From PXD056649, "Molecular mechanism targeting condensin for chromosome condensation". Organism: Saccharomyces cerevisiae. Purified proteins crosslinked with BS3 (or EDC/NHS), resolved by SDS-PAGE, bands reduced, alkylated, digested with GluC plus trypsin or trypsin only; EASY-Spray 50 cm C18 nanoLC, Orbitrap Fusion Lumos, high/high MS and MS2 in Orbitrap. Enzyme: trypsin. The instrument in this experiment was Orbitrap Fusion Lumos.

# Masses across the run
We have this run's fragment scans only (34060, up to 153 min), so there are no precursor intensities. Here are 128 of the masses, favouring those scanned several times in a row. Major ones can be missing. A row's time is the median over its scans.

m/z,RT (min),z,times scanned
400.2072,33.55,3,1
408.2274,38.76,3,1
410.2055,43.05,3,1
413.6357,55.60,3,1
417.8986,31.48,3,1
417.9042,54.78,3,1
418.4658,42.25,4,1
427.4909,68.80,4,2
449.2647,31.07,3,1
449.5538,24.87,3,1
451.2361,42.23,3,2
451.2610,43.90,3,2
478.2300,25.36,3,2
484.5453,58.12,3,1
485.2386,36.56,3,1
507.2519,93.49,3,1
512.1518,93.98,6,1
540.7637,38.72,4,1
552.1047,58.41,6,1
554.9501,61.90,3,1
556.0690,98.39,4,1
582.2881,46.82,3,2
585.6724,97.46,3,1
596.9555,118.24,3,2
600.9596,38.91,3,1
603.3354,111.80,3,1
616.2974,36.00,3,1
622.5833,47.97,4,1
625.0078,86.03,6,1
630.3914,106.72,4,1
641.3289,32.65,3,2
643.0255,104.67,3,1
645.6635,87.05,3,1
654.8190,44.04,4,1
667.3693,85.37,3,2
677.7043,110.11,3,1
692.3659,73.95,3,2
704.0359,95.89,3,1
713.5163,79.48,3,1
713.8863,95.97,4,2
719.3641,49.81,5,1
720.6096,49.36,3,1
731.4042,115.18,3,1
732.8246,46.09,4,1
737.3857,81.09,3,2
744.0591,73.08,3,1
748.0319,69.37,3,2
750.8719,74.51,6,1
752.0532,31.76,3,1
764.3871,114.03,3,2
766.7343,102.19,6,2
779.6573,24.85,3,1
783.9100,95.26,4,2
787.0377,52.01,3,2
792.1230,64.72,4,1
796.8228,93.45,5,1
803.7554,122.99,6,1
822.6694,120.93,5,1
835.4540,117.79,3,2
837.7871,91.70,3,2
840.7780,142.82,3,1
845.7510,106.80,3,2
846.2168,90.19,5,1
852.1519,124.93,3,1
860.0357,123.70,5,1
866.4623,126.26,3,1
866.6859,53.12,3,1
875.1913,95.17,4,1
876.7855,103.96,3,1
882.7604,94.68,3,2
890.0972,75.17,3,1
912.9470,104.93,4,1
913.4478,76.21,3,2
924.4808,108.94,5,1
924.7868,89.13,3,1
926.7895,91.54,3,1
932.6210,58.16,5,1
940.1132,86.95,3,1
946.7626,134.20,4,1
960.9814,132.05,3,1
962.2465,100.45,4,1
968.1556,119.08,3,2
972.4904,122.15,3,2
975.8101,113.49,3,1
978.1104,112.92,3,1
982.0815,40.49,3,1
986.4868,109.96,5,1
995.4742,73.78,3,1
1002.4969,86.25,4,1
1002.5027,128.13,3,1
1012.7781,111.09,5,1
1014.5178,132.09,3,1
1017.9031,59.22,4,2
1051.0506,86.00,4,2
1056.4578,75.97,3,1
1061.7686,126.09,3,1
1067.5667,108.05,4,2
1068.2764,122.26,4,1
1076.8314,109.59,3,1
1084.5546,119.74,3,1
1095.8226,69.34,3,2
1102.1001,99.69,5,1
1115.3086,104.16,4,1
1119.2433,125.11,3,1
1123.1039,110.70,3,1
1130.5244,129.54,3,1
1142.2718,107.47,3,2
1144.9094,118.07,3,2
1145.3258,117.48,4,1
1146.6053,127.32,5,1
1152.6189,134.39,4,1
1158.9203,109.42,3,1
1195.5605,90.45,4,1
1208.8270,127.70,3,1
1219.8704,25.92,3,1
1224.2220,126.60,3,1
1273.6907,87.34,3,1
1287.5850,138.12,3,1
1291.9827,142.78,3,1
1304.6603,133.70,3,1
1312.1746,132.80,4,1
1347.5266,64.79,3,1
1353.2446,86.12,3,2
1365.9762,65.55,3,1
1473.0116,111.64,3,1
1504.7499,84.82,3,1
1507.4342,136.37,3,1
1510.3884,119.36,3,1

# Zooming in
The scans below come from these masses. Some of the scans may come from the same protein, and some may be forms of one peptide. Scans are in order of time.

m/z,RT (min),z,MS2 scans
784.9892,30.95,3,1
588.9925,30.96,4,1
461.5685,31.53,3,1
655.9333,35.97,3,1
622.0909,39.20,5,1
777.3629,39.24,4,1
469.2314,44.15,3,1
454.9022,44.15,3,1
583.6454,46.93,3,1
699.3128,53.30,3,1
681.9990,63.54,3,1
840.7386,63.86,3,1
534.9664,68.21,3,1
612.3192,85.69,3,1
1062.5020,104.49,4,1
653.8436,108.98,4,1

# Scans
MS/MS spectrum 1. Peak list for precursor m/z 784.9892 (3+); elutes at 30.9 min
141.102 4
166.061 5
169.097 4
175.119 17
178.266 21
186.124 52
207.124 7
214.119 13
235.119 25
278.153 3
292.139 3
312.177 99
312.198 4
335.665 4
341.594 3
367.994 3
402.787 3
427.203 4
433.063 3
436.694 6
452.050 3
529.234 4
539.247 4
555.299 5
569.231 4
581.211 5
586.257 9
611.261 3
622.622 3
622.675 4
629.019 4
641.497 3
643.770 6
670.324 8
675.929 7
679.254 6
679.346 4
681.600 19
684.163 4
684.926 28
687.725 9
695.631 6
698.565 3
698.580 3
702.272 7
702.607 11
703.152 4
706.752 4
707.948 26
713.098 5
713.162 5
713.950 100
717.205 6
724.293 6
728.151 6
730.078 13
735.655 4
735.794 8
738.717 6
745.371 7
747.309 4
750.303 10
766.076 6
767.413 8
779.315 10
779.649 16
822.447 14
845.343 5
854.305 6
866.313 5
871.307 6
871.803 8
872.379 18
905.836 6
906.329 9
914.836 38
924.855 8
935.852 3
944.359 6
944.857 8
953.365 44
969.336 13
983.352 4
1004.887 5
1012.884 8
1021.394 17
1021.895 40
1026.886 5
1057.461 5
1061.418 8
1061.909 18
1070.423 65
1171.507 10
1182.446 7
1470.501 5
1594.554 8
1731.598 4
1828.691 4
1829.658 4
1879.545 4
Matched peaks: 175.119 is y1+ +R, 312.177 is y2+ +H, 427.203 is y3+ +D, 555.299 is y4+ +K, 278.153 is y4++, 670.324 is y5+ +D, 335.665 is y5++, 872.379 is y7+ +SD, 436.694 is y7++, 1057.461 is y9+ +GQ, 529.234 is y9++, 1171.507 is y10+ +N, 586.257 is y10++, 643.770 is y11++ +D, 924.855 is y16++, 953.365 is y17++ +G, 1021.895 is y18++ +H, 681.600 is y18+++, 1070.423 is y19++ +P, 713.950 is y19+++, 214.119 is b2+ +NV, 1182.446 is b11+, 1021.394 is b19++, 944.359 is y17-H2O++, 944.857 is y17-NH3++, 1061.418 is y19-H2O++, 1061.909 is y19-NH3++, 1012.884 is b19-NH3++, 186.124 is a2+, 779.315 is precursor-NH3+++, 207.124 is internal-PH-CO, 235.119 is internal-PH, 292.139 is internal-PHG, 581.211 is internal-PHGC(cam)E, 779.649 is precursor-NH3+++ 13C
ID: NVPHGC(cam)EGSEDNGQSDDKDHR
Match probability: 0.99
Alternatives: n/a
From: Zinc-regulated transporter 3 (ZRT3, P34240)

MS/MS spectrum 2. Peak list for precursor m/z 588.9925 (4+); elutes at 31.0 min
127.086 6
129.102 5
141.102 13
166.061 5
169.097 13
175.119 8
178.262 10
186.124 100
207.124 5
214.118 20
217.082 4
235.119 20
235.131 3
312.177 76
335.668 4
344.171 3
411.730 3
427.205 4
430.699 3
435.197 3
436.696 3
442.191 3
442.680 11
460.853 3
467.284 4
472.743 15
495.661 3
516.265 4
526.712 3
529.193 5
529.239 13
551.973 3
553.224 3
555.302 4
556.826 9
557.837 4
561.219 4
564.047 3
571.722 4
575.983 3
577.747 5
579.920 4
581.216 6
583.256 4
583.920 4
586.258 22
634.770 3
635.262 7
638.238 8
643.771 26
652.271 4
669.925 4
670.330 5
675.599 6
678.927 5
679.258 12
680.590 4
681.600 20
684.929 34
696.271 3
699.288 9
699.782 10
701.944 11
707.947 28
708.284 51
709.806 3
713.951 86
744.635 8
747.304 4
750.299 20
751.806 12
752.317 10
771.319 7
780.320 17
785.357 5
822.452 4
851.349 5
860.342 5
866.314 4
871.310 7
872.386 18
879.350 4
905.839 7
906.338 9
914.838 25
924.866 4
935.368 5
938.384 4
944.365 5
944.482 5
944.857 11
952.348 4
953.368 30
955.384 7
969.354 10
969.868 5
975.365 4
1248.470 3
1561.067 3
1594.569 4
The same neutral mass as scan 1, at another charge and at about the same time. The peaks in common include scan 1's y7++, y9++, y10++, y11++, y16++, y17++, y18+++ and y19+++.
Matched peaks: 175.119 is y1+ +R, 312.177 is y2+ +H, 427.205 is y3+ +D, 555.302 is y4+ +K, 670.330 is y5+ +D, 335.668 is y5++, 785.357 is y6+ +D, 872.386 is y7+ +S, 436.696 is y7++, 529.239 is y9++ +GQ, 586.258 is y10++ +N, 643.771 is y11++ +D, 708.284 is y12++ +E, 751.806 is y13++ +S, 780.320 is y14++ +G, 924.866 is y16++ +C(cam)E, 953.368 is y17++ +G, 681.600 is y18+++ +H, 713.951 is y19+++ +P, 214.118 is b2+ +NV, 851.349 is b8+, 938.384 is b9+ +S, 577.747 is y10-NH3++, 634.770 is y11-H2O++, 635.262 is y11-NH3++, 699.288 is y12-H2O++, 699.782 is y12-NH3++, 771.319 is y14-H2O++, 944.365 is y17-H2O++, 944.857 is y17-NH3++, 186.124 is a2+, 207.124 is internal-PH-CO, 217.082 is internal-SE, 235.119 is internal-PH, 581.216 is internal-PHGC(cam)E, 638.238 is internal-PHGC(cam)EG
ID: NVPHGC(cam)EGSEDNGQSDDKDHR
Match probability: 0.99
Alternatives: n/a
From: Zinc-regulated transporter 3 (ZRT3, P34240)

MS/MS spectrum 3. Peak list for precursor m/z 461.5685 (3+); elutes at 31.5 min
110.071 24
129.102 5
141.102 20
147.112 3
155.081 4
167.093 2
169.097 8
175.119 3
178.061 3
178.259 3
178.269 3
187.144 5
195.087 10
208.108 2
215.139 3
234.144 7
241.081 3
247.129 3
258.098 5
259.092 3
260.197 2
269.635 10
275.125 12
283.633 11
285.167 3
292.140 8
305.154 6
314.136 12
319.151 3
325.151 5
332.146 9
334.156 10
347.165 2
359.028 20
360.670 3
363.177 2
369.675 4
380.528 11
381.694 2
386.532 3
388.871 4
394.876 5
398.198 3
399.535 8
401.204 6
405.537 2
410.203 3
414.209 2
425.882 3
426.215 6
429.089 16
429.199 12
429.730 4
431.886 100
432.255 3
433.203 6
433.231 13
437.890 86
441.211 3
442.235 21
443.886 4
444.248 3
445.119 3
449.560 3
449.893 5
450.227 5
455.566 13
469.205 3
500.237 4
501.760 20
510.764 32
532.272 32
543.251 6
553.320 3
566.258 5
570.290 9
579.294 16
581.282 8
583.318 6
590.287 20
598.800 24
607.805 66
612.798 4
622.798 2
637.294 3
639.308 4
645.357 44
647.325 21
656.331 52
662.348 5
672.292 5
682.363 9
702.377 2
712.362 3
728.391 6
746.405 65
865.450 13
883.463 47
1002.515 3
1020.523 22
Matched peaks: 433.203 is y3+ +REE, 532.272 is y4+ +V, 645.357 is y5+ +L, 746.405 is y6+ +T, 883.463 is y7+ +H, 442.235 is y7++, 1020.523 is y8+ +H, 510.764 is y8++, 579.294 is y9++ +H, 386.532 is y9+++, 607.805 is y10++ +G, 405.537 is y10+++, 656.331 is y11++ +P, 437.890 is y11+++, 169.097 is b2+ +AP, 363.177 is b4+ +GH, 500.237 is b5+ +H, 637.294 is b6+ +H, 319.151 is b6++, 369.675 is b7++ +T, 426.215 is b8++ +L, 259.092 is y2-H2O+, 728.391 is y6-H2O+, 865.450 is y7-H2O+, 433.231 is y7-H2O++, 1002.515 is y8-H2O+, 501.760 is y8-H2O++, 570.290 is y9-H2O++, 598.800 is y10-H2O++, 647.325 is y11-H2O++, 208.108 is b3-H2O+, 360.670 is b7-H2O++, 141.102 is a2+, 455.566 is precursor-H2O+++, 155.081 is internal-PG, 167.093 is internal-GH-CO, 187.144 is internal-TL-CO, 195.087 is internal-GH, 215.139 is internal-TL, 247.129 is internal-HH-CO, 275.125 is internal-HH, 292.140 is internal-PGH, 332.146 is internal-GHH, 429.199 is internal-PGHH, 469.205 is internal-GHHH, 566.258 is internal-PGHHH, 110.071 is H immonium
ID: APGHHHTLVREE
Match probability: 0.99
Alternatives: n/a
From: Serine/threonine-protein kinase HRK1 (HRK1, Q08732)

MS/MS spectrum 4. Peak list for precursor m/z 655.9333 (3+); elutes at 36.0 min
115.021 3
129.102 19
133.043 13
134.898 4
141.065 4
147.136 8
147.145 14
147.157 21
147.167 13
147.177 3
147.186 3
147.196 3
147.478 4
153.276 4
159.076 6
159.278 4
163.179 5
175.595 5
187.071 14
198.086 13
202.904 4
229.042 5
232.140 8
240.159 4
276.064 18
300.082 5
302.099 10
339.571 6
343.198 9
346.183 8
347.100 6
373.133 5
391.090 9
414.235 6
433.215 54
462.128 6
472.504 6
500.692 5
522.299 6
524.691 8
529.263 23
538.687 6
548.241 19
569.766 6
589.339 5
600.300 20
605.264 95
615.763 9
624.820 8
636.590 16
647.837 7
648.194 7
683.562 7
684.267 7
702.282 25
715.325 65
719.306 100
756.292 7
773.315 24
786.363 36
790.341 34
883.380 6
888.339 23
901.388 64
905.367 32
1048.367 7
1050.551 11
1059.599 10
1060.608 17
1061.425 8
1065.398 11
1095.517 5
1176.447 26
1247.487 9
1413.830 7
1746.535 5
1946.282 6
Matched peaks: 232.140 is y2+ +GR, 346.183 is y3+ +N, 433.215 is y4+ +S, 548.241 is y5+ +D, 605.264 is y6+ +G, 719.306 is y7+ +N, 790.341 is y8+ +A, 905.367 is y9+ +D, 1065.398 is y10+ +C(cam), 343.198 is b3+ +KVD, 414.235 is b4+ +A, 529.263 is b5+ +D, 600.300 is b6+ +A, 715.325 is b7+ +D, 786.363 is b8+ +A, 901.388 is b9+ +D, 1061.425 is b10+ +C(cam), 1176.447 is b11+ +D, 1247.487 is b12+ +A, 702.282 is y7-NH3+, 773.315 is y8-NH3+, 888.339 is y9-NH3+, 1048.367 is y10-NH3+, 524.691 is y10-NH3++, 883.380 is b9-H2O+, 159.076 is internal-DA-CO, 187.071 is internal-DA, 276.064 is internal-DC(cam), 302.099 is internal-DAD, 347.100 is internal-ADC(cam), 373.133 is internal-DADA, 391.090 is internal-DC(cam)D, 462.128 is internal-DADC(cam), 133.043 is C(cam) immonium
ID: KVDADADADC(cam)DANGDSNGR
Match probability: 0.99
Alternatives: n/a
From: Serine/threonine-protein kinase HRK1 (HRK1, Q08732)

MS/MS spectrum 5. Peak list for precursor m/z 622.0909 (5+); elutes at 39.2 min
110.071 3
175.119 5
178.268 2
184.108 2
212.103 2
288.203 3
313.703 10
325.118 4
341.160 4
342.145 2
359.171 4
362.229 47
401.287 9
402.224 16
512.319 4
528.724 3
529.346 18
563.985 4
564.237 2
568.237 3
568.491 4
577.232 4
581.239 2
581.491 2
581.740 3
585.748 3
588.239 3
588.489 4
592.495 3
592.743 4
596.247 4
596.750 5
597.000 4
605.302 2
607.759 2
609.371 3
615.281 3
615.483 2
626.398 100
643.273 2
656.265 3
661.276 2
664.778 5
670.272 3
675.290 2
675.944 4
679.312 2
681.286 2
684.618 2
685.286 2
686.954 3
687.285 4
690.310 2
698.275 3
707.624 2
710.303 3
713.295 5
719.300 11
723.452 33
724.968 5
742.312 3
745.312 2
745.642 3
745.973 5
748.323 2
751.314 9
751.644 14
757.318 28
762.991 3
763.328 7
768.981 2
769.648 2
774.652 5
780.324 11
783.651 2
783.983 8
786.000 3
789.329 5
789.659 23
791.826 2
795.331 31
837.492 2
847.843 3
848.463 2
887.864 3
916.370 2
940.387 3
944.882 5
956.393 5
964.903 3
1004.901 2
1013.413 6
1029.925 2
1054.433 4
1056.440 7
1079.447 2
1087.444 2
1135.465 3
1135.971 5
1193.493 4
Matched peaks: 175.119 is y1+ +R, 288.203 is y2+ +I, 401.287 is y3+ +L, 529.346 is y4+ +Q, 626.398 is y5+ +P, 313.703 is y5++, 723.452 is y6+ +P, 362.229 is y6++, 837.492 is y7+ +N, 212.103 is b2+ +NP, 359.171 is b3+ +F, 690.310 is b6+ +HGH, 1056.440 is b9+ +HND, 528.724 is b9++, 1193.493 is b10+ +H, 791.826 is b13++ +HHD, 661.276 is b16+++ +REN, 719.300 is b18+++ +SS, 1135.465 is b19++ +N, 757.318 is b19+++, 795.331 is b20+++ +N, 512.319 is y4-NH3+, 609.371 is y5-NH3+, 341.160 is b3-H2O+, 342.145 is b3-NH3+, 184.108 is a2+, 110.071 is H immonium, 1135.971 is b19++ 13C
ID: NPFHGHHNDHHHDRENSSNNPPQLIR
Match probability: 0.99
Alternatives: n/a
From: Serine/threonine-protein kinase HRK1 (HRK1, Q08732)

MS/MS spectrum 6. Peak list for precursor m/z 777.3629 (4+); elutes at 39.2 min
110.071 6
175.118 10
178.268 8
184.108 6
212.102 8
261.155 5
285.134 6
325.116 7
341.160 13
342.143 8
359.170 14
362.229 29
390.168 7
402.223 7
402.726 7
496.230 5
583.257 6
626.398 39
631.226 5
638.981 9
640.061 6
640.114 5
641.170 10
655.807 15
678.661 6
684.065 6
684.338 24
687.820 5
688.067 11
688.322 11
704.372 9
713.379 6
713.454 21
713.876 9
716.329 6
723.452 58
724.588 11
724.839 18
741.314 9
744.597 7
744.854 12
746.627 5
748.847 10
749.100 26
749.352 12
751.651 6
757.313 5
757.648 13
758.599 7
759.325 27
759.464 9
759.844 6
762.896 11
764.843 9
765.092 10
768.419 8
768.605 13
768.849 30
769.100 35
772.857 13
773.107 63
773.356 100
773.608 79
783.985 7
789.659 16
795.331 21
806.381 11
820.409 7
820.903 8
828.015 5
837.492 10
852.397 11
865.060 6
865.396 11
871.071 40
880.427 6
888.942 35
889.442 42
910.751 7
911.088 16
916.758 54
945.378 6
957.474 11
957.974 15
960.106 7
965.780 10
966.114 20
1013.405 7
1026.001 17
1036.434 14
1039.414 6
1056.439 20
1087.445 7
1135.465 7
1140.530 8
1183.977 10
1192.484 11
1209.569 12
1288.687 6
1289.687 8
The same neutral mass as scan 5, at another charge and at about the same time. The peaks in common include that scan's b19++, b19+++, b20+++, y1+, y5+, y6+, y6++ and y7+.
Matched peaks: 175.118 is y1+ +R, 626.398 is y5+, 723.452 is y6+ +P, 362.229 is y6++, 837.492 is y7+ +N, 762.896 is y13++, 820.409 is y14++ +D, 888.942 is y15++ +H, 957.474 is y16++ +H, 1026.001 is y17++ +H, 684.338 is y17+++, 1140.530 is y19++ +ND, 806.381 is y20+++ +H, 871.071 is y22+++ +GH, 916.758 is y23+++ +H, 687.820 is y23++++, 965.780 is y24+++ +F, 724.588 is y24++++, 748.847 is y25++++ +P, 212.102 is b2+ +NP, 359.170 is b3+ +F, 496.230 is b4+ +H, 1056.439 is b9+, 1135.465 is b19++, 757.313 is b19+++, 1192.484 is b20++ +N, 795.331 is b20+++, 880.427 is y15-NH3++, 341.160 is b3-H2O+, 342.143 is b3-NH3+, 1039.414 is b9-NH3+, 1183.977 is b20-NH3++, 184.108 is a2+, 772.857 is precursor-H2O++++, 773.107 is precursor-NH3++++, 285.134 is internal-FH, 110.071 is H immonium, 688.067 is y23++++ 13C, 688.322 is y23++++ 13C2, 724.839 is y24++++ 13C, 749.100 is y25++++ 13C, 749.352 is y25++++ 13C2, 757.648 is b19+++ 13C, 773.356 is precursor-NH3++++ 13C, 773.608 is precursor-NH3++++ 13C2, 820.903 is y14++ 13C, 889.442 is y15++ 13C, 957.974 is y16++ 13C, 966.114 is y24+++ 13C
ID: NPFHGHHNDHHHDRENSSNNPPQLIR
Match probability: 0.99
Alternatives: n/a
From: Serine/threonine-protein kinase HRK1 (HRK1, Q08732)

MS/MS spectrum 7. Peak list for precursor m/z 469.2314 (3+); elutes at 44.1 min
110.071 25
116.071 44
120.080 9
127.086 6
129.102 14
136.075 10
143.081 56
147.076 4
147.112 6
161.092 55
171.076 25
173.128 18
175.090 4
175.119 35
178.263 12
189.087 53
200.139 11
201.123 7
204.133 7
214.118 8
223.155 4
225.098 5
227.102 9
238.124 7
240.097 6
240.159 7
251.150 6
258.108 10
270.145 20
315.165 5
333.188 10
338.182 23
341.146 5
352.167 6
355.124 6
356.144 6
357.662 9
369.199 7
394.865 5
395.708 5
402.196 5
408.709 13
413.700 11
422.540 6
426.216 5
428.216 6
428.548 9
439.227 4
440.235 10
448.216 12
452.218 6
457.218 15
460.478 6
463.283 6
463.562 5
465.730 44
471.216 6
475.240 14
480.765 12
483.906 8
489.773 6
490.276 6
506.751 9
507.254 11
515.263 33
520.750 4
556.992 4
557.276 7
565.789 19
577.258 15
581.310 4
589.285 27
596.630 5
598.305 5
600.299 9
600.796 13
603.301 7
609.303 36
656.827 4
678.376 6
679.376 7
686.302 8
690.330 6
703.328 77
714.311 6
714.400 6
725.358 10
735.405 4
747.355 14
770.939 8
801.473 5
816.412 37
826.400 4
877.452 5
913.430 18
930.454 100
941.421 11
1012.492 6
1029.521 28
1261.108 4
Matched peaks: 175.119 is y1+ +R, 338.182 is y2+ +Y, 475.240 is y3+ +H, 238.124 is y3++, 589.285 is y4+ +N, 703.328 is y5+ +N, 352.167 is y5++, 816.412 is y6+ +L, 408.709 is y6++, 930.454 is y7+ +N, 465.730 is y7++, 1029.521 is y8+ +V, 515.263 is y8++, 565.789 is y9++ +T, 609.303 is y10++ +S, 189.087 is b2+ +ST, 686.302 is y5-NH3+, 457.218 is y7-NH3++, 1012.492 is y8-NH3+, 506.751 is y8-NH3++, 557.276 is y9-NH3++, 600.299 is y10-H2O++, 600.796 is y10-NH3++, 171.076 is b2-H2O+, 258.108 is b3-H2O+, 913.430 is b9-H2O+, 161.092 is a2+, 463.562 is precursor-NH3+++, 173.128 is internal-TV-CO, 201.123 is internal-TV, 214.118 is internal-VN, 315.165 is internal-TVN, 402.196 is internal-STVN, 110.071 is H immonium, 136.075 is Y immonium, 507.254 is y8-NH3++ 13C
ID: STSTVNLNNHYR
Match probability: 0.99
Alternatives: n/a
From: Serine/threonine-protein kinase HRK1 (HRK1, Q08732)

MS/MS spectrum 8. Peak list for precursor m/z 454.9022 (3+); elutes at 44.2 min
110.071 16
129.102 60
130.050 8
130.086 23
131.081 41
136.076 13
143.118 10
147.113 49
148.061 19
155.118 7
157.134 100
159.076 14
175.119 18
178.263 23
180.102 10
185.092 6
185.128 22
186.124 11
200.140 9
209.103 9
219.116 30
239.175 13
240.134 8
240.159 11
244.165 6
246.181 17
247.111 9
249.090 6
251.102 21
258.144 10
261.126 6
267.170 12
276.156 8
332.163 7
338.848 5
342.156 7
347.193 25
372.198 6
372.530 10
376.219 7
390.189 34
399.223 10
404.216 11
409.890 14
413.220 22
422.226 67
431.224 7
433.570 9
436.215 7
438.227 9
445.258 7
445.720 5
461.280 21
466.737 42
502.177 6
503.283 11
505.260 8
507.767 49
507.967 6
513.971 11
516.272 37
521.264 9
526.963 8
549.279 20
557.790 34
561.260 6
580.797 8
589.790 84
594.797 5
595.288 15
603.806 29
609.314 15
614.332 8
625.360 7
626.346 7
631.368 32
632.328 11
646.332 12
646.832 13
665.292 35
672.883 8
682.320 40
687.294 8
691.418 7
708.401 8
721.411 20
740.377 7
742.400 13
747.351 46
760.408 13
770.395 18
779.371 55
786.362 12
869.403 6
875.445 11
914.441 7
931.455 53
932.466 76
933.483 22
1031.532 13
Matched peaks: 147.113 is y1+ +K, 246.181 is y2+ +V, 503.283 is y4+ +EQ, 632.328 is y5+ +E, 747.351 is y6+ +D, 875.445 is y7+ +K, 438.227 is y7++, 932.466 is y8+ +G, 466.737 is y8++, 1031.532 is y9+ +V, 516.272 is y9++, 589.790 is y10++ +M(ox), 646.332 is y11++ +L, 431.224 is y11+++, 185.128 is b2+ +AL, 332.163 is b3+ +M(ox), 129.102 is y1-H2O+, 130.086 is y1-NH3+, 557.790 is y10-CH4SO++, 614.332 is y11-CH4SO++, 413.220 is b4-H2O+, 157.134 is a2+, 433.570 is precursor-CH4SO+++, 502.177 is internal-DEEQ, 646.832 is y11++ 13C
ID: ALM(ox)VGKDEEQVK
Match probability: 0.99
Alternatives: n/a
From: Glucose-6-phosphate isomerase (PGI1, P12709)

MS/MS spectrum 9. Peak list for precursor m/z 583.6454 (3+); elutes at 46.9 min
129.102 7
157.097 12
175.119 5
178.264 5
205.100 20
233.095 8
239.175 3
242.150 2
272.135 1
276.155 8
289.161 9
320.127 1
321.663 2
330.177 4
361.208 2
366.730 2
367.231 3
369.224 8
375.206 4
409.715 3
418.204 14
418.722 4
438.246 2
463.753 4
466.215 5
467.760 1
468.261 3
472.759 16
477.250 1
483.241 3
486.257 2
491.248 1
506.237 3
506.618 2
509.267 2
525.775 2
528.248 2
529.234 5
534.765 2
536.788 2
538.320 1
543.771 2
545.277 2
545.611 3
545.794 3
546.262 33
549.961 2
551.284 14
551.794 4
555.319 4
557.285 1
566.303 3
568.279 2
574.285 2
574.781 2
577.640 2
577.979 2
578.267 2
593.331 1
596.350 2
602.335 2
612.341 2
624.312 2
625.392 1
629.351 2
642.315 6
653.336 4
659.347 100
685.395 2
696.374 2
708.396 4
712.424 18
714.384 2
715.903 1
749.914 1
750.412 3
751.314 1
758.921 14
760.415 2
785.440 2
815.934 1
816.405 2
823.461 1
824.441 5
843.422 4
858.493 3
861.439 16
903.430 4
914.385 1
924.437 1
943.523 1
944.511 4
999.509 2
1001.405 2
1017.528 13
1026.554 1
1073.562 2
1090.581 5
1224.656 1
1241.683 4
Matched peaks: none
ID: unidentified

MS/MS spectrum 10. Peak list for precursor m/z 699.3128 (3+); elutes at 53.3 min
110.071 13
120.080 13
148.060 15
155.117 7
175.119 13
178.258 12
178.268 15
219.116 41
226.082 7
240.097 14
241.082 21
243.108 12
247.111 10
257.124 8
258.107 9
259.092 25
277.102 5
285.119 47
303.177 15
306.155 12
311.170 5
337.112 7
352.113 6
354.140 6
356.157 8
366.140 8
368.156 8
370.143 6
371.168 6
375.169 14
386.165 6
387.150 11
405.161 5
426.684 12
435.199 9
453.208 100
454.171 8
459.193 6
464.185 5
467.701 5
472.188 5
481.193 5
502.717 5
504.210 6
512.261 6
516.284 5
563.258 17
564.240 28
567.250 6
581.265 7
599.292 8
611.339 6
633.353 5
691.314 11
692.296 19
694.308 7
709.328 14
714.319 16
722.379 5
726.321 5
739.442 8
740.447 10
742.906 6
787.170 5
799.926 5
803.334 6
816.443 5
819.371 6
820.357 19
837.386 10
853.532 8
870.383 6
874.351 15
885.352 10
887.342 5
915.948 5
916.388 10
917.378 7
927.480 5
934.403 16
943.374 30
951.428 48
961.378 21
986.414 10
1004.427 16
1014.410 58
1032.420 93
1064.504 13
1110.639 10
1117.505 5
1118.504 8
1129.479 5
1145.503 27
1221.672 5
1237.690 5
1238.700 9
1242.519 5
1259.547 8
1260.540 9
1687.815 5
Matched peaks: 148.060 is y1+ +E, 285.119 is y2+ +H, 356.157 is y3+ +A, 453.208 is y4+ +P, 581.265 is y5+ +Q, 709.328 is y6+ +Q, 837.386 is y7+ +Q, 951.428 is y8+ +N, 1064.504 is y9+ +I, 512.261 is b4+, 599.292 is b5+ +S, 714.319 is b6+ +D, 874.351 is b7+ +C(cam), 961.378 is b8+ +S, 481.193 is b8++, 1032.420 is b9+ +A, 1145.503 is b10+ +I, 1259.547 is b11+ +N, 694.308 is b12++ +Q, 435.199 is y4-H2O+, 563.258 is y5-H2O+, 564.240 is y5-NH3+, 691.314 is y6-H2O+, 692.296 is y6-NH3+, 819.371 is y7-H2O+, 820.357 is y7-NH3+, 934.403 is y8-NH3+, 467.701 is y8-NH3++, 943.374 is b8-H2O+, 472.188 is b8-H2O++, 1014.410 is b9-H2O+, 1242.519 is b11-NH3+, 1004.427 is a9+, 1117.505 is a10+, 243.108 is internal-NQ, 257.124 is internal-QQ, 306.155 is internal-PAH, 371.168 is internal-NQQ, 454.171 is internal-NHSD, 110.071 is H immonium, 120.080 is F immonium, 1260.540 is b11+ 13C
ID: FLNHSDC(cam)SAINQQQPAHE
Match probability: 0.99
Alternatives: n/a
From: Serine/threonine-protein kinase HRK1 (HRK1, Q08732)

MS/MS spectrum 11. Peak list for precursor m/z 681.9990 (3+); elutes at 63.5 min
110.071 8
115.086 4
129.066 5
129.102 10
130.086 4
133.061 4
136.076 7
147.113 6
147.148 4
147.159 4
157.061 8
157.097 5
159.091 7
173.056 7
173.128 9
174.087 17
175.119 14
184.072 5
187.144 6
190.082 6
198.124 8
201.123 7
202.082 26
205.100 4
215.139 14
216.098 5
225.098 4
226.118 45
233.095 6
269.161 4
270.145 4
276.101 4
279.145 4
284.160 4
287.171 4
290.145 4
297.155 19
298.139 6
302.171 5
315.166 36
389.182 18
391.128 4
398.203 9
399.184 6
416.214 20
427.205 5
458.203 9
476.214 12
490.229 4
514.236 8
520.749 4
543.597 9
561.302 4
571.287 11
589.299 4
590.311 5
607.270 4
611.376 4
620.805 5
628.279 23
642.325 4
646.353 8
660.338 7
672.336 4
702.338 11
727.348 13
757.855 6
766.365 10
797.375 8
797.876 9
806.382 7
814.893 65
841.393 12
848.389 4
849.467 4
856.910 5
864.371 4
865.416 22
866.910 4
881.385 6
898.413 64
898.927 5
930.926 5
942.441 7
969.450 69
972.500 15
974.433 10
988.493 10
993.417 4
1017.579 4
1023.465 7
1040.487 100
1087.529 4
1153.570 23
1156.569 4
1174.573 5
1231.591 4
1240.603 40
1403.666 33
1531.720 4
Matched peaks: 175.119 is y1+ +R, 290.145 is y2+ +D, 427.205 is y3+ +H, 514.236 is y4+ +S, 628.279 is y5+ +N, 727.348 is y6+ +V, 841.393 is y7+ +N, 898.413 is y8+ +G, 969.450 is y9+ +A, 1040.487 is y10+ +A, 520.749 is y10++, 1153.570 is y11+ +I, 1240.603 is y12+ +S, 620.805 is y12++, 1403.666 is y13+ +Y, 702.338 is y13++, 1531.720 is y14+ +Q, 766.365 is y14++, 814.893 is y15++ +P, 865.416 is y16++ +T, 202.082 is b2+ +NS, 315.166 is b3+ +L, 416.214 is b4+ +T, 205.100 is y3-H2O++, 881.385 is y8-NH3+, 1023.465 is y10-NH3+, 757.855 is y14-NH3++, 806.382 is y15-NH3++, 856.910 is y16-NH3++, 184.072 is b2-H2O+, 297.155 is b3-H2O+, 298.139 is b3-NH3+, 398.203 is b4-H2O+, 399.184 is b4-NH3+, 174.087 is a2+, 287.171 is a3+, 129.066 is internal-AG, 173.128 is internal-SL-CO, 187.144 is internal-LT-CO, 198.124 is internal-PQ-CO, 201.123 is internal-SL, 215.139 is internal-LT, 225.098 is internal-SH, 226.118 is internal-PQ, 284.160 is internal-SLT-H2O, 302.171 is internal-SLT, 389.182 is internal-PQY, 476.214 is internal-PQYS, 490.229 is internal-TPQY, 589.299 is internal-PQYSI, 660.338 is internal-PQYSIA, 110.071 is H immonium, 136.076 is Y immonium
ID: NSLTPQYSIAAGNVNSHDR
Match probability: 0.99
Alternatives: n/a
From: ATF/CREB activator 2 (CST6, P40535)

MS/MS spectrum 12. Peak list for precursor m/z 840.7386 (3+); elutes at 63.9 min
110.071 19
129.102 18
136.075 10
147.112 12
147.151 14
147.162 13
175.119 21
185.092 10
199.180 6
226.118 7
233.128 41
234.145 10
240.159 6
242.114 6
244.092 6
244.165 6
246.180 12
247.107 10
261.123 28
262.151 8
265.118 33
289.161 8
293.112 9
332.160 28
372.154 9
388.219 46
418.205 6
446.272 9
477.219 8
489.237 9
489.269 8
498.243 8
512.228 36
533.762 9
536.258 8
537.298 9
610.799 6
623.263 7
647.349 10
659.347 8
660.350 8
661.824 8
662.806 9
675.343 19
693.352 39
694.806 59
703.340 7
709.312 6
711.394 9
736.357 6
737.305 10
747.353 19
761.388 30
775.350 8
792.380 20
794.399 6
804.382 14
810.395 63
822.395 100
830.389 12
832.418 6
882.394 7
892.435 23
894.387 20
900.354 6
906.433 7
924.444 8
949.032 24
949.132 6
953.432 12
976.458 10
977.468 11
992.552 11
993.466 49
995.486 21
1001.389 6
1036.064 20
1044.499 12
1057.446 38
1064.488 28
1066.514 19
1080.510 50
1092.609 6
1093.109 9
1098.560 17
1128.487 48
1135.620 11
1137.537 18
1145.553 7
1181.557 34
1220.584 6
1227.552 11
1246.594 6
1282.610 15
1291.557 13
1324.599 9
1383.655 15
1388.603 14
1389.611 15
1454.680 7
Matched peaks: 175.119 is y1+ +R, 262.151 is y2+ +S, 446.272 is y4+ +AL, 647.349 is y6+ +NS, 761.388 is y7+ +N, 892.435 is y8+ +M, 993.466 is y9+ +T, 1080.510 is y10+ +S, 1181.557 is y11+ +T, 1282.610 is y12+ +T, 1383.655 is y13+ +T, 1454.680 is y14+ +A, 736.357 is b7+, 924.444 is b9+ +TS, 995.486 is b10+ +A, 498.243 is b10++, 1066.514 is b11+ +A, 533.762 is b11++, 976.458 is y9-NH3+, 906.433 is b9-H2O+, 977.468 is b10-H2O+, 489.237 is b10-H2O++, 1220.584 is b13-H2O+, 610.799 is b13-H2O++, 1064.488 is b22-H2O++, 110.071 is H immonium
ID: IPHSVSDTSAAATTTSTMNNSALSR
Match probability: 0.99
Alternatives: n/a
From: ATF/CREB activator 2 (CST6, P40535)

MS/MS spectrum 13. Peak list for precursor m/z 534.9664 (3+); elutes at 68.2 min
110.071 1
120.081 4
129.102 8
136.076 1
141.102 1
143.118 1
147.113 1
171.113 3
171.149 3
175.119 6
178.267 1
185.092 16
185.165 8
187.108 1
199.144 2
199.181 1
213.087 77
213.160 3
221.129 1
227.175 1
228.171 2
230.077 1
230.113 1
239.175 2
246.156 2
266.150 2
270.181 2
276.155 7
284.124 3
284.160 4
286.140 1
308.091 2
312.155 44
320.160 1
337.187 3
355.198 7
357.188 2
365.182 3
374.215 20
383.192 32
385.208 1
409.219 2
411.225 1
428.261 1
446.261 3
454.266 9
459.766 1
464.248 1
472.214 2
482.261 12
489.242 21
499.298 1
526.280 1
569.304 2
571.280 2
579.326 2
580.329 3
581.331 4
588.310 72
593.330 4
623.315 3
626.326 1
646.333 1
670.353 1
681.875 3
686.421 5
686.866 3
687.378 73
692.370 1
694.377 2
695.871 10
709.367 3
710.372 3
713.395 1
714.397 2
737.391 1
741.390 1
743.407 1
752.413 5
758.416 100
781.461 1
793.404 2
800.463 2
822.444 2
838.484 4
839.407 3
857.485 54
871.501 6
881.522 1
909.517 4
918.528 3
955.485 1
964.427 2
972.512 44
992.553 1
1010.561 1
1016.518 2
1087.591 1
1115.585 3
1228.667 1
Matched peaks: 276.155 is y2+ +KE, 446.261 is y4+ +AV, 593.330 is y5+ +F, 694.377 is y6+ +T, 646.333 is y12++, 695.871 is y13++ +V, 464.248 is y13+++, 752.413 is y14++ +L, 213.160 is b2+ +VL, 781.461 is b7+, 838.484 is b8+ +G, 909.517 is b9+ +A, 1010.561 is b10+ +T, 579.326 is b11++ +F, 1228.667 is b12+ +A, 686.866 is y13-H2O++, 743.407 is y14-H2O++, 992.553 is b10-H2O+, 185.165 is a2+, 881.522 is a9+, 120.081 is F immonium
ID: VLVRPTDGATFAVKE
Match probability: 0.90
Alternatives: n/a
From: Serine/threonine-protein kinase HRK1 (HRK1, Q08732)

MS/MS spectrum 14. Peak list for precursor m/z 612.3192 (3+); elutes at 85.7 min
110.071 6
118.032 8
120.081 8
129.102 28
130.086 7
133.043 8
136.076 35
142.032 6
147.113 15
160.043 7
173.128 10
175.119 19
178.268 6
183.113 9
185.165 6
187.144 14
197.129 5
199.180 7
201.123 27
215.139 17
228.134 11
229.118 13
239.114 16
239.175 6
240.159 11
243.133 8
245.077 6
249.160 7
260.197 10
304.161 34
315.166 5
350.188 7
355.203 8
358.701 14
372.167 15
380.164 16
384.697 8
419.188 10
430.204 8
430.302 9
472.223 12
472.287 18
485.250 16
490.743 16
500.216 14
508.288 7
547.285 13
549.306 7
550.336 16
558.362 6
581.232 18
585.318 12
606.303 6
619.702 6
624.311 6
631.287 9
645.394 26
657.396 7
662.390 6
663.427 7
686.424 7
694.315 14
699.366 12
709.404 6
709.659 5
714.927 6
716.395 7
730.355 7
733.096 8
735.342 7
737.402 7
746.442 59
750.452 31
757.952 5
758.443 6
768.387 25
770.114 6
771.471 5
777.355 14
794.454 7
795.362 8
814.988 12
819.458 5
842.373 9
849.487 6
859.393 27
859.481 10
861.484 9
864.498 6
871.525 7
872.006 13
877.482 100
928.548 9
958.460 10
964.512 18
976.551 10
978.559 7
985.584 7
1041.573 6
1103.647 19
Matched peaks: 147.113 is y1+ +K, 260.197 is y2+ +L, 187.144 is y3++ +I, 430.302 is y4+ +G, 558.362 is y5+ +Q, 645.394 is y6+ +S, 746.442 is y7+ +T, 877.482 is y8+ +M, 976.551 is y9+ +V, 229.118 is b2+ +DL, 585.318 is b5+ +KLD, 699.366 is b6+ +N, 350.188 is b6++, 859.393 is b7+ +C(cam), 430.204 is b7++, 958.460 is b8+ +V, 129.102 is y1-H2O+, 130.086 is y1-NH3+, 842.373 is b7-NH3+, 694.315 is b12-H2O++, 201.123 is a2+, 133.043 is C(cam) immonium
ID: DLKLDNC(cam)VMTSQGILK
Match probability: 0.99
Alternatives: n/a
From: Serine/threonine-protein kinase HRK1 (HRK1, Q08732)

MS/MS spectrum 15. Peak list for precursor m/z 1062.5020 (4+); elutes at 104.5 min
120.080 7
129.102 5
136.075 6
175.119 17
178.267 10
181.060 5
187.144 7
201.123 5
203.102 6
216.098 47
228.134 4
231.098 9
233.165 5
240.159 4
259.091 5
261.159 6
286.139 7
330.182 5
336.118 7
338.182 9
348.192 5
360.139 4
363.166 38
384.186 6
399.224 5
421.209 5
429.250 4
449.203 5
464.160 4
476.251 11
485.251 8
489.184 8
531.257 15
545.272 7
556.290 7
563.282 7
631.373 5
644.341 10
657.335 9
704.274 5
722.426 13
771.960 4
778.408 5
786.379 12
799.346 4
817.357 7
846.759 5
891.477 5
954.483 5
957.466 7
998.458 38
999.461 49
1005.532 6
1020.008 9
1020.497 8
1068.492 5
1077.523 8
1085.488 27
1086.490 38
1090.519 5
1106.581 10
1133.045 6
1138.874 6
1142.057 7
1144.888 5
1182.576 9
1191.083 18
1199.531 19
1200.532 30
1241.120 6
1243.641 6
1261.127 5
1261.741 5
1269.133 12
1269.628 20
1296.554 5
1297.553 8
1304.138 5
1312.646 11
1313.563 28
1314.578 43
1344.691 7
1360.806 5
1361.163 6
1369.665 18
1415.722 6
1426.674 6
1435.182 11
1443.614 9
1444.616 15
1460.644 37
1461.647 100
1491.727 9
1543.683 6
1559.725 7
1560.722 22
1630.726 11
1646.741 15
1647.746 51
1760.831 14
Matched peaks: 175.119 is y1+ +R, 778.408 is y7+, 1005.532 is y9+ +NL, 1106.581 is y10+ +T, 1243.641 is y11+ +H, 1344.691 is y12+ +T, 1415.722 is y13+ +A, 954.483 is y17++, 1020.008 is y18++ +M, 1077.523 is y19++ +D, 1191.083 is y21++ +VQ, 1269.133 is y23++ +GV, 1312.646 is y24++ +S, 1369.665 is y25++ +N, 1435.182 is y26++ +M, 1491.727 is y27++ +L, 231.098 is b2+ +TE, 360.139 is b3+ +E, 489.184 is b4+ +E, 704.274 is b6+ +SQ, 817.357 is b7+ +L, 1133.045 is y20-NH3++, 1182.576 is y21-NH3++, 1304.138 is y24-NH3++, 1361.163 is y25-NH3++, 1426.674 is y26-NH3++, 799.346 is b7-H2O+, 203.102 is a2+, 286.139 is internal-GDI, 336.118 is internal-YGD, 399.224 is internal-GDIL, 449.203 is internal-LYGD, 136.075 is Y immonium, 1269.628 is y23++ 13C
ID: TEEESQLYGDILMNSGVVQDMHQNLATHTNLSQLSSTR
Match probability: 0.99
Alternatives: n/a
From: ATF/CREB activator 2 (CST6, P40535)

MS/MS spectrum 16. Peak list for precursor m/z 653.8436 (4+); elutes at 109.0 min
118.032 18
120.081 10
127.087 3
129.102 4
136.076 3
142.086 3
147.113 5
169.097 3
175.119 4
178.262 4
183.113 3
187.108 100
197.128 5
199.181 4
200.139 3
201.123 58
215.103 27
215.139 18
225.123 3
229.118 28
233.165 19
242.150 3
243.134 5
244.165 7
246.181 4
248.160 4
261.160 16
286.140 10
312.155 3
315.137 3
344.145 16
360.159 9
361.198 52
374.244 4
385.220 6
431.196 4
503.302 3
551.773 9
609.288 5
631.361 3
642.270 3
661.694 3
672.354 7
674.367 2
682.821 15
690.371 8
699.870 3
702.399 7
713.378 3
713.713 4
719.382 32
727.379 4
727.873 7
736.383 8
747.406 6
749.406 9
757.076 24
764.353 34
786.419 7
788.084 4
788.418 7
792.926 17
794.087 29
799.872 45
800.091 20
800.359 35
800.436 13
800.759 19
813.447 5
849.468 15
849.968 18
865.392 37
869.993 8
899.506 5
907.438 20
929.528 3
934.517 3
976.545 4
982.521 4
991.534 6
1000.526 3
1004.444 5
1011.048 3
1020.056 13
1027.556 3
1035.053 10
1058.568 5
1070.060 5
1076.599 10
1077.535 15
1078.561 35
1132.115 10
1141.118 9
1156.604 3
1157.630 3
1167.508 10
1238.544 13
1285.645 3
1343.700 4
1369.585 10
Matched peaks: none
ID: unassigned
Several fragments fit a peptide of similar m/z: FLILQGEVENIAQMKPK, charge 3, m/z 653.36; its peaks: 147.113 is y1+, 244.165 is y2+, 261.160 is b2+, 374.244 is b3+, 503.302 is y4+, 631.361 is y5+, 702.399 is y6+, 929.528 is y8+, 1058.568 is y9+, 1157.630 is y10+, 1343.700 is y12+

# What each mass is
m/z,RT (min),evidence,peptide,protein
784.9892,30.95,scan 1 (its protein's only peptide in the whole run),NVPHGC(cam)EGSEDNGQSDDKDHR,ZRT3 (rests on one peptide)
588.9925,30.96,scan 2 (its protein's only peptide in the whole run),NVPHGC(cam)EGSEDNGQSDDKDHR,ZRT3 (rests on one peptide)
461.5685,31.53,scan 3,APGHHHTLVREE,HRK1
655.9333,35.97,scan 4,KVDADADADC(cam)DANGDSNGR,HRK1
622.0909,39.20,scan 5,NPFHGHHNDHHHDRENSSNNPPQLIR,HRK1
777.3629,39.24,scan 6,NPFHGHHNDHHHDRENSSNNPPQLIR,HRK1
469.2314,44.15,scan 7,STSTVNLNNHYR,HRK1
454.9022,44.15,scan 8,ALM(ox)VGKDEEQVK,PGI1
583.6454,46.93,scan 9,unassigned,-
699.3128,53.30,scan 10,FLNHSDC(cam)SAINQQQPAHE,HRK1
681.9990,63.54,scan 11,NSLTPQYSIAAGNVNSHDR,CST6
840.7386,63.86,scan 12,IPHSVSDTSAAATTTSTMNNSALSR,CST6
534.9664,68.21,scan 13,VLVRPTDGATFAVKE,HRK1
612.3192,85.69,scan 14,DLKLDNC(cam)VMTSQGILK,HRK1
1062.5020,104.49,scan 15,TEEESQLYGDILMNSGVVQDMHQNLATHTNLSQLSSTR,CST6
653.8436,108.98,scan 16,unassigned,-

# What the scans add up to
- Scans 3, 4, 5, 6, 7, 10, 13 and 14: 7 peptides of Serine/threonine-protein kinase HRK1 (HRK1, Q08732). These scans cover residues 8-33, 158-169, 231-245, 340-355, 465-482, 558-576 and 739-750 of its 759 residues.
- Scans 11, 12 and 15: 3 peptides of ATF/CREB activator 2 (CST6, P40535). These scans cover residues 36-60, 89-107 and 140-177 of its 587 residues.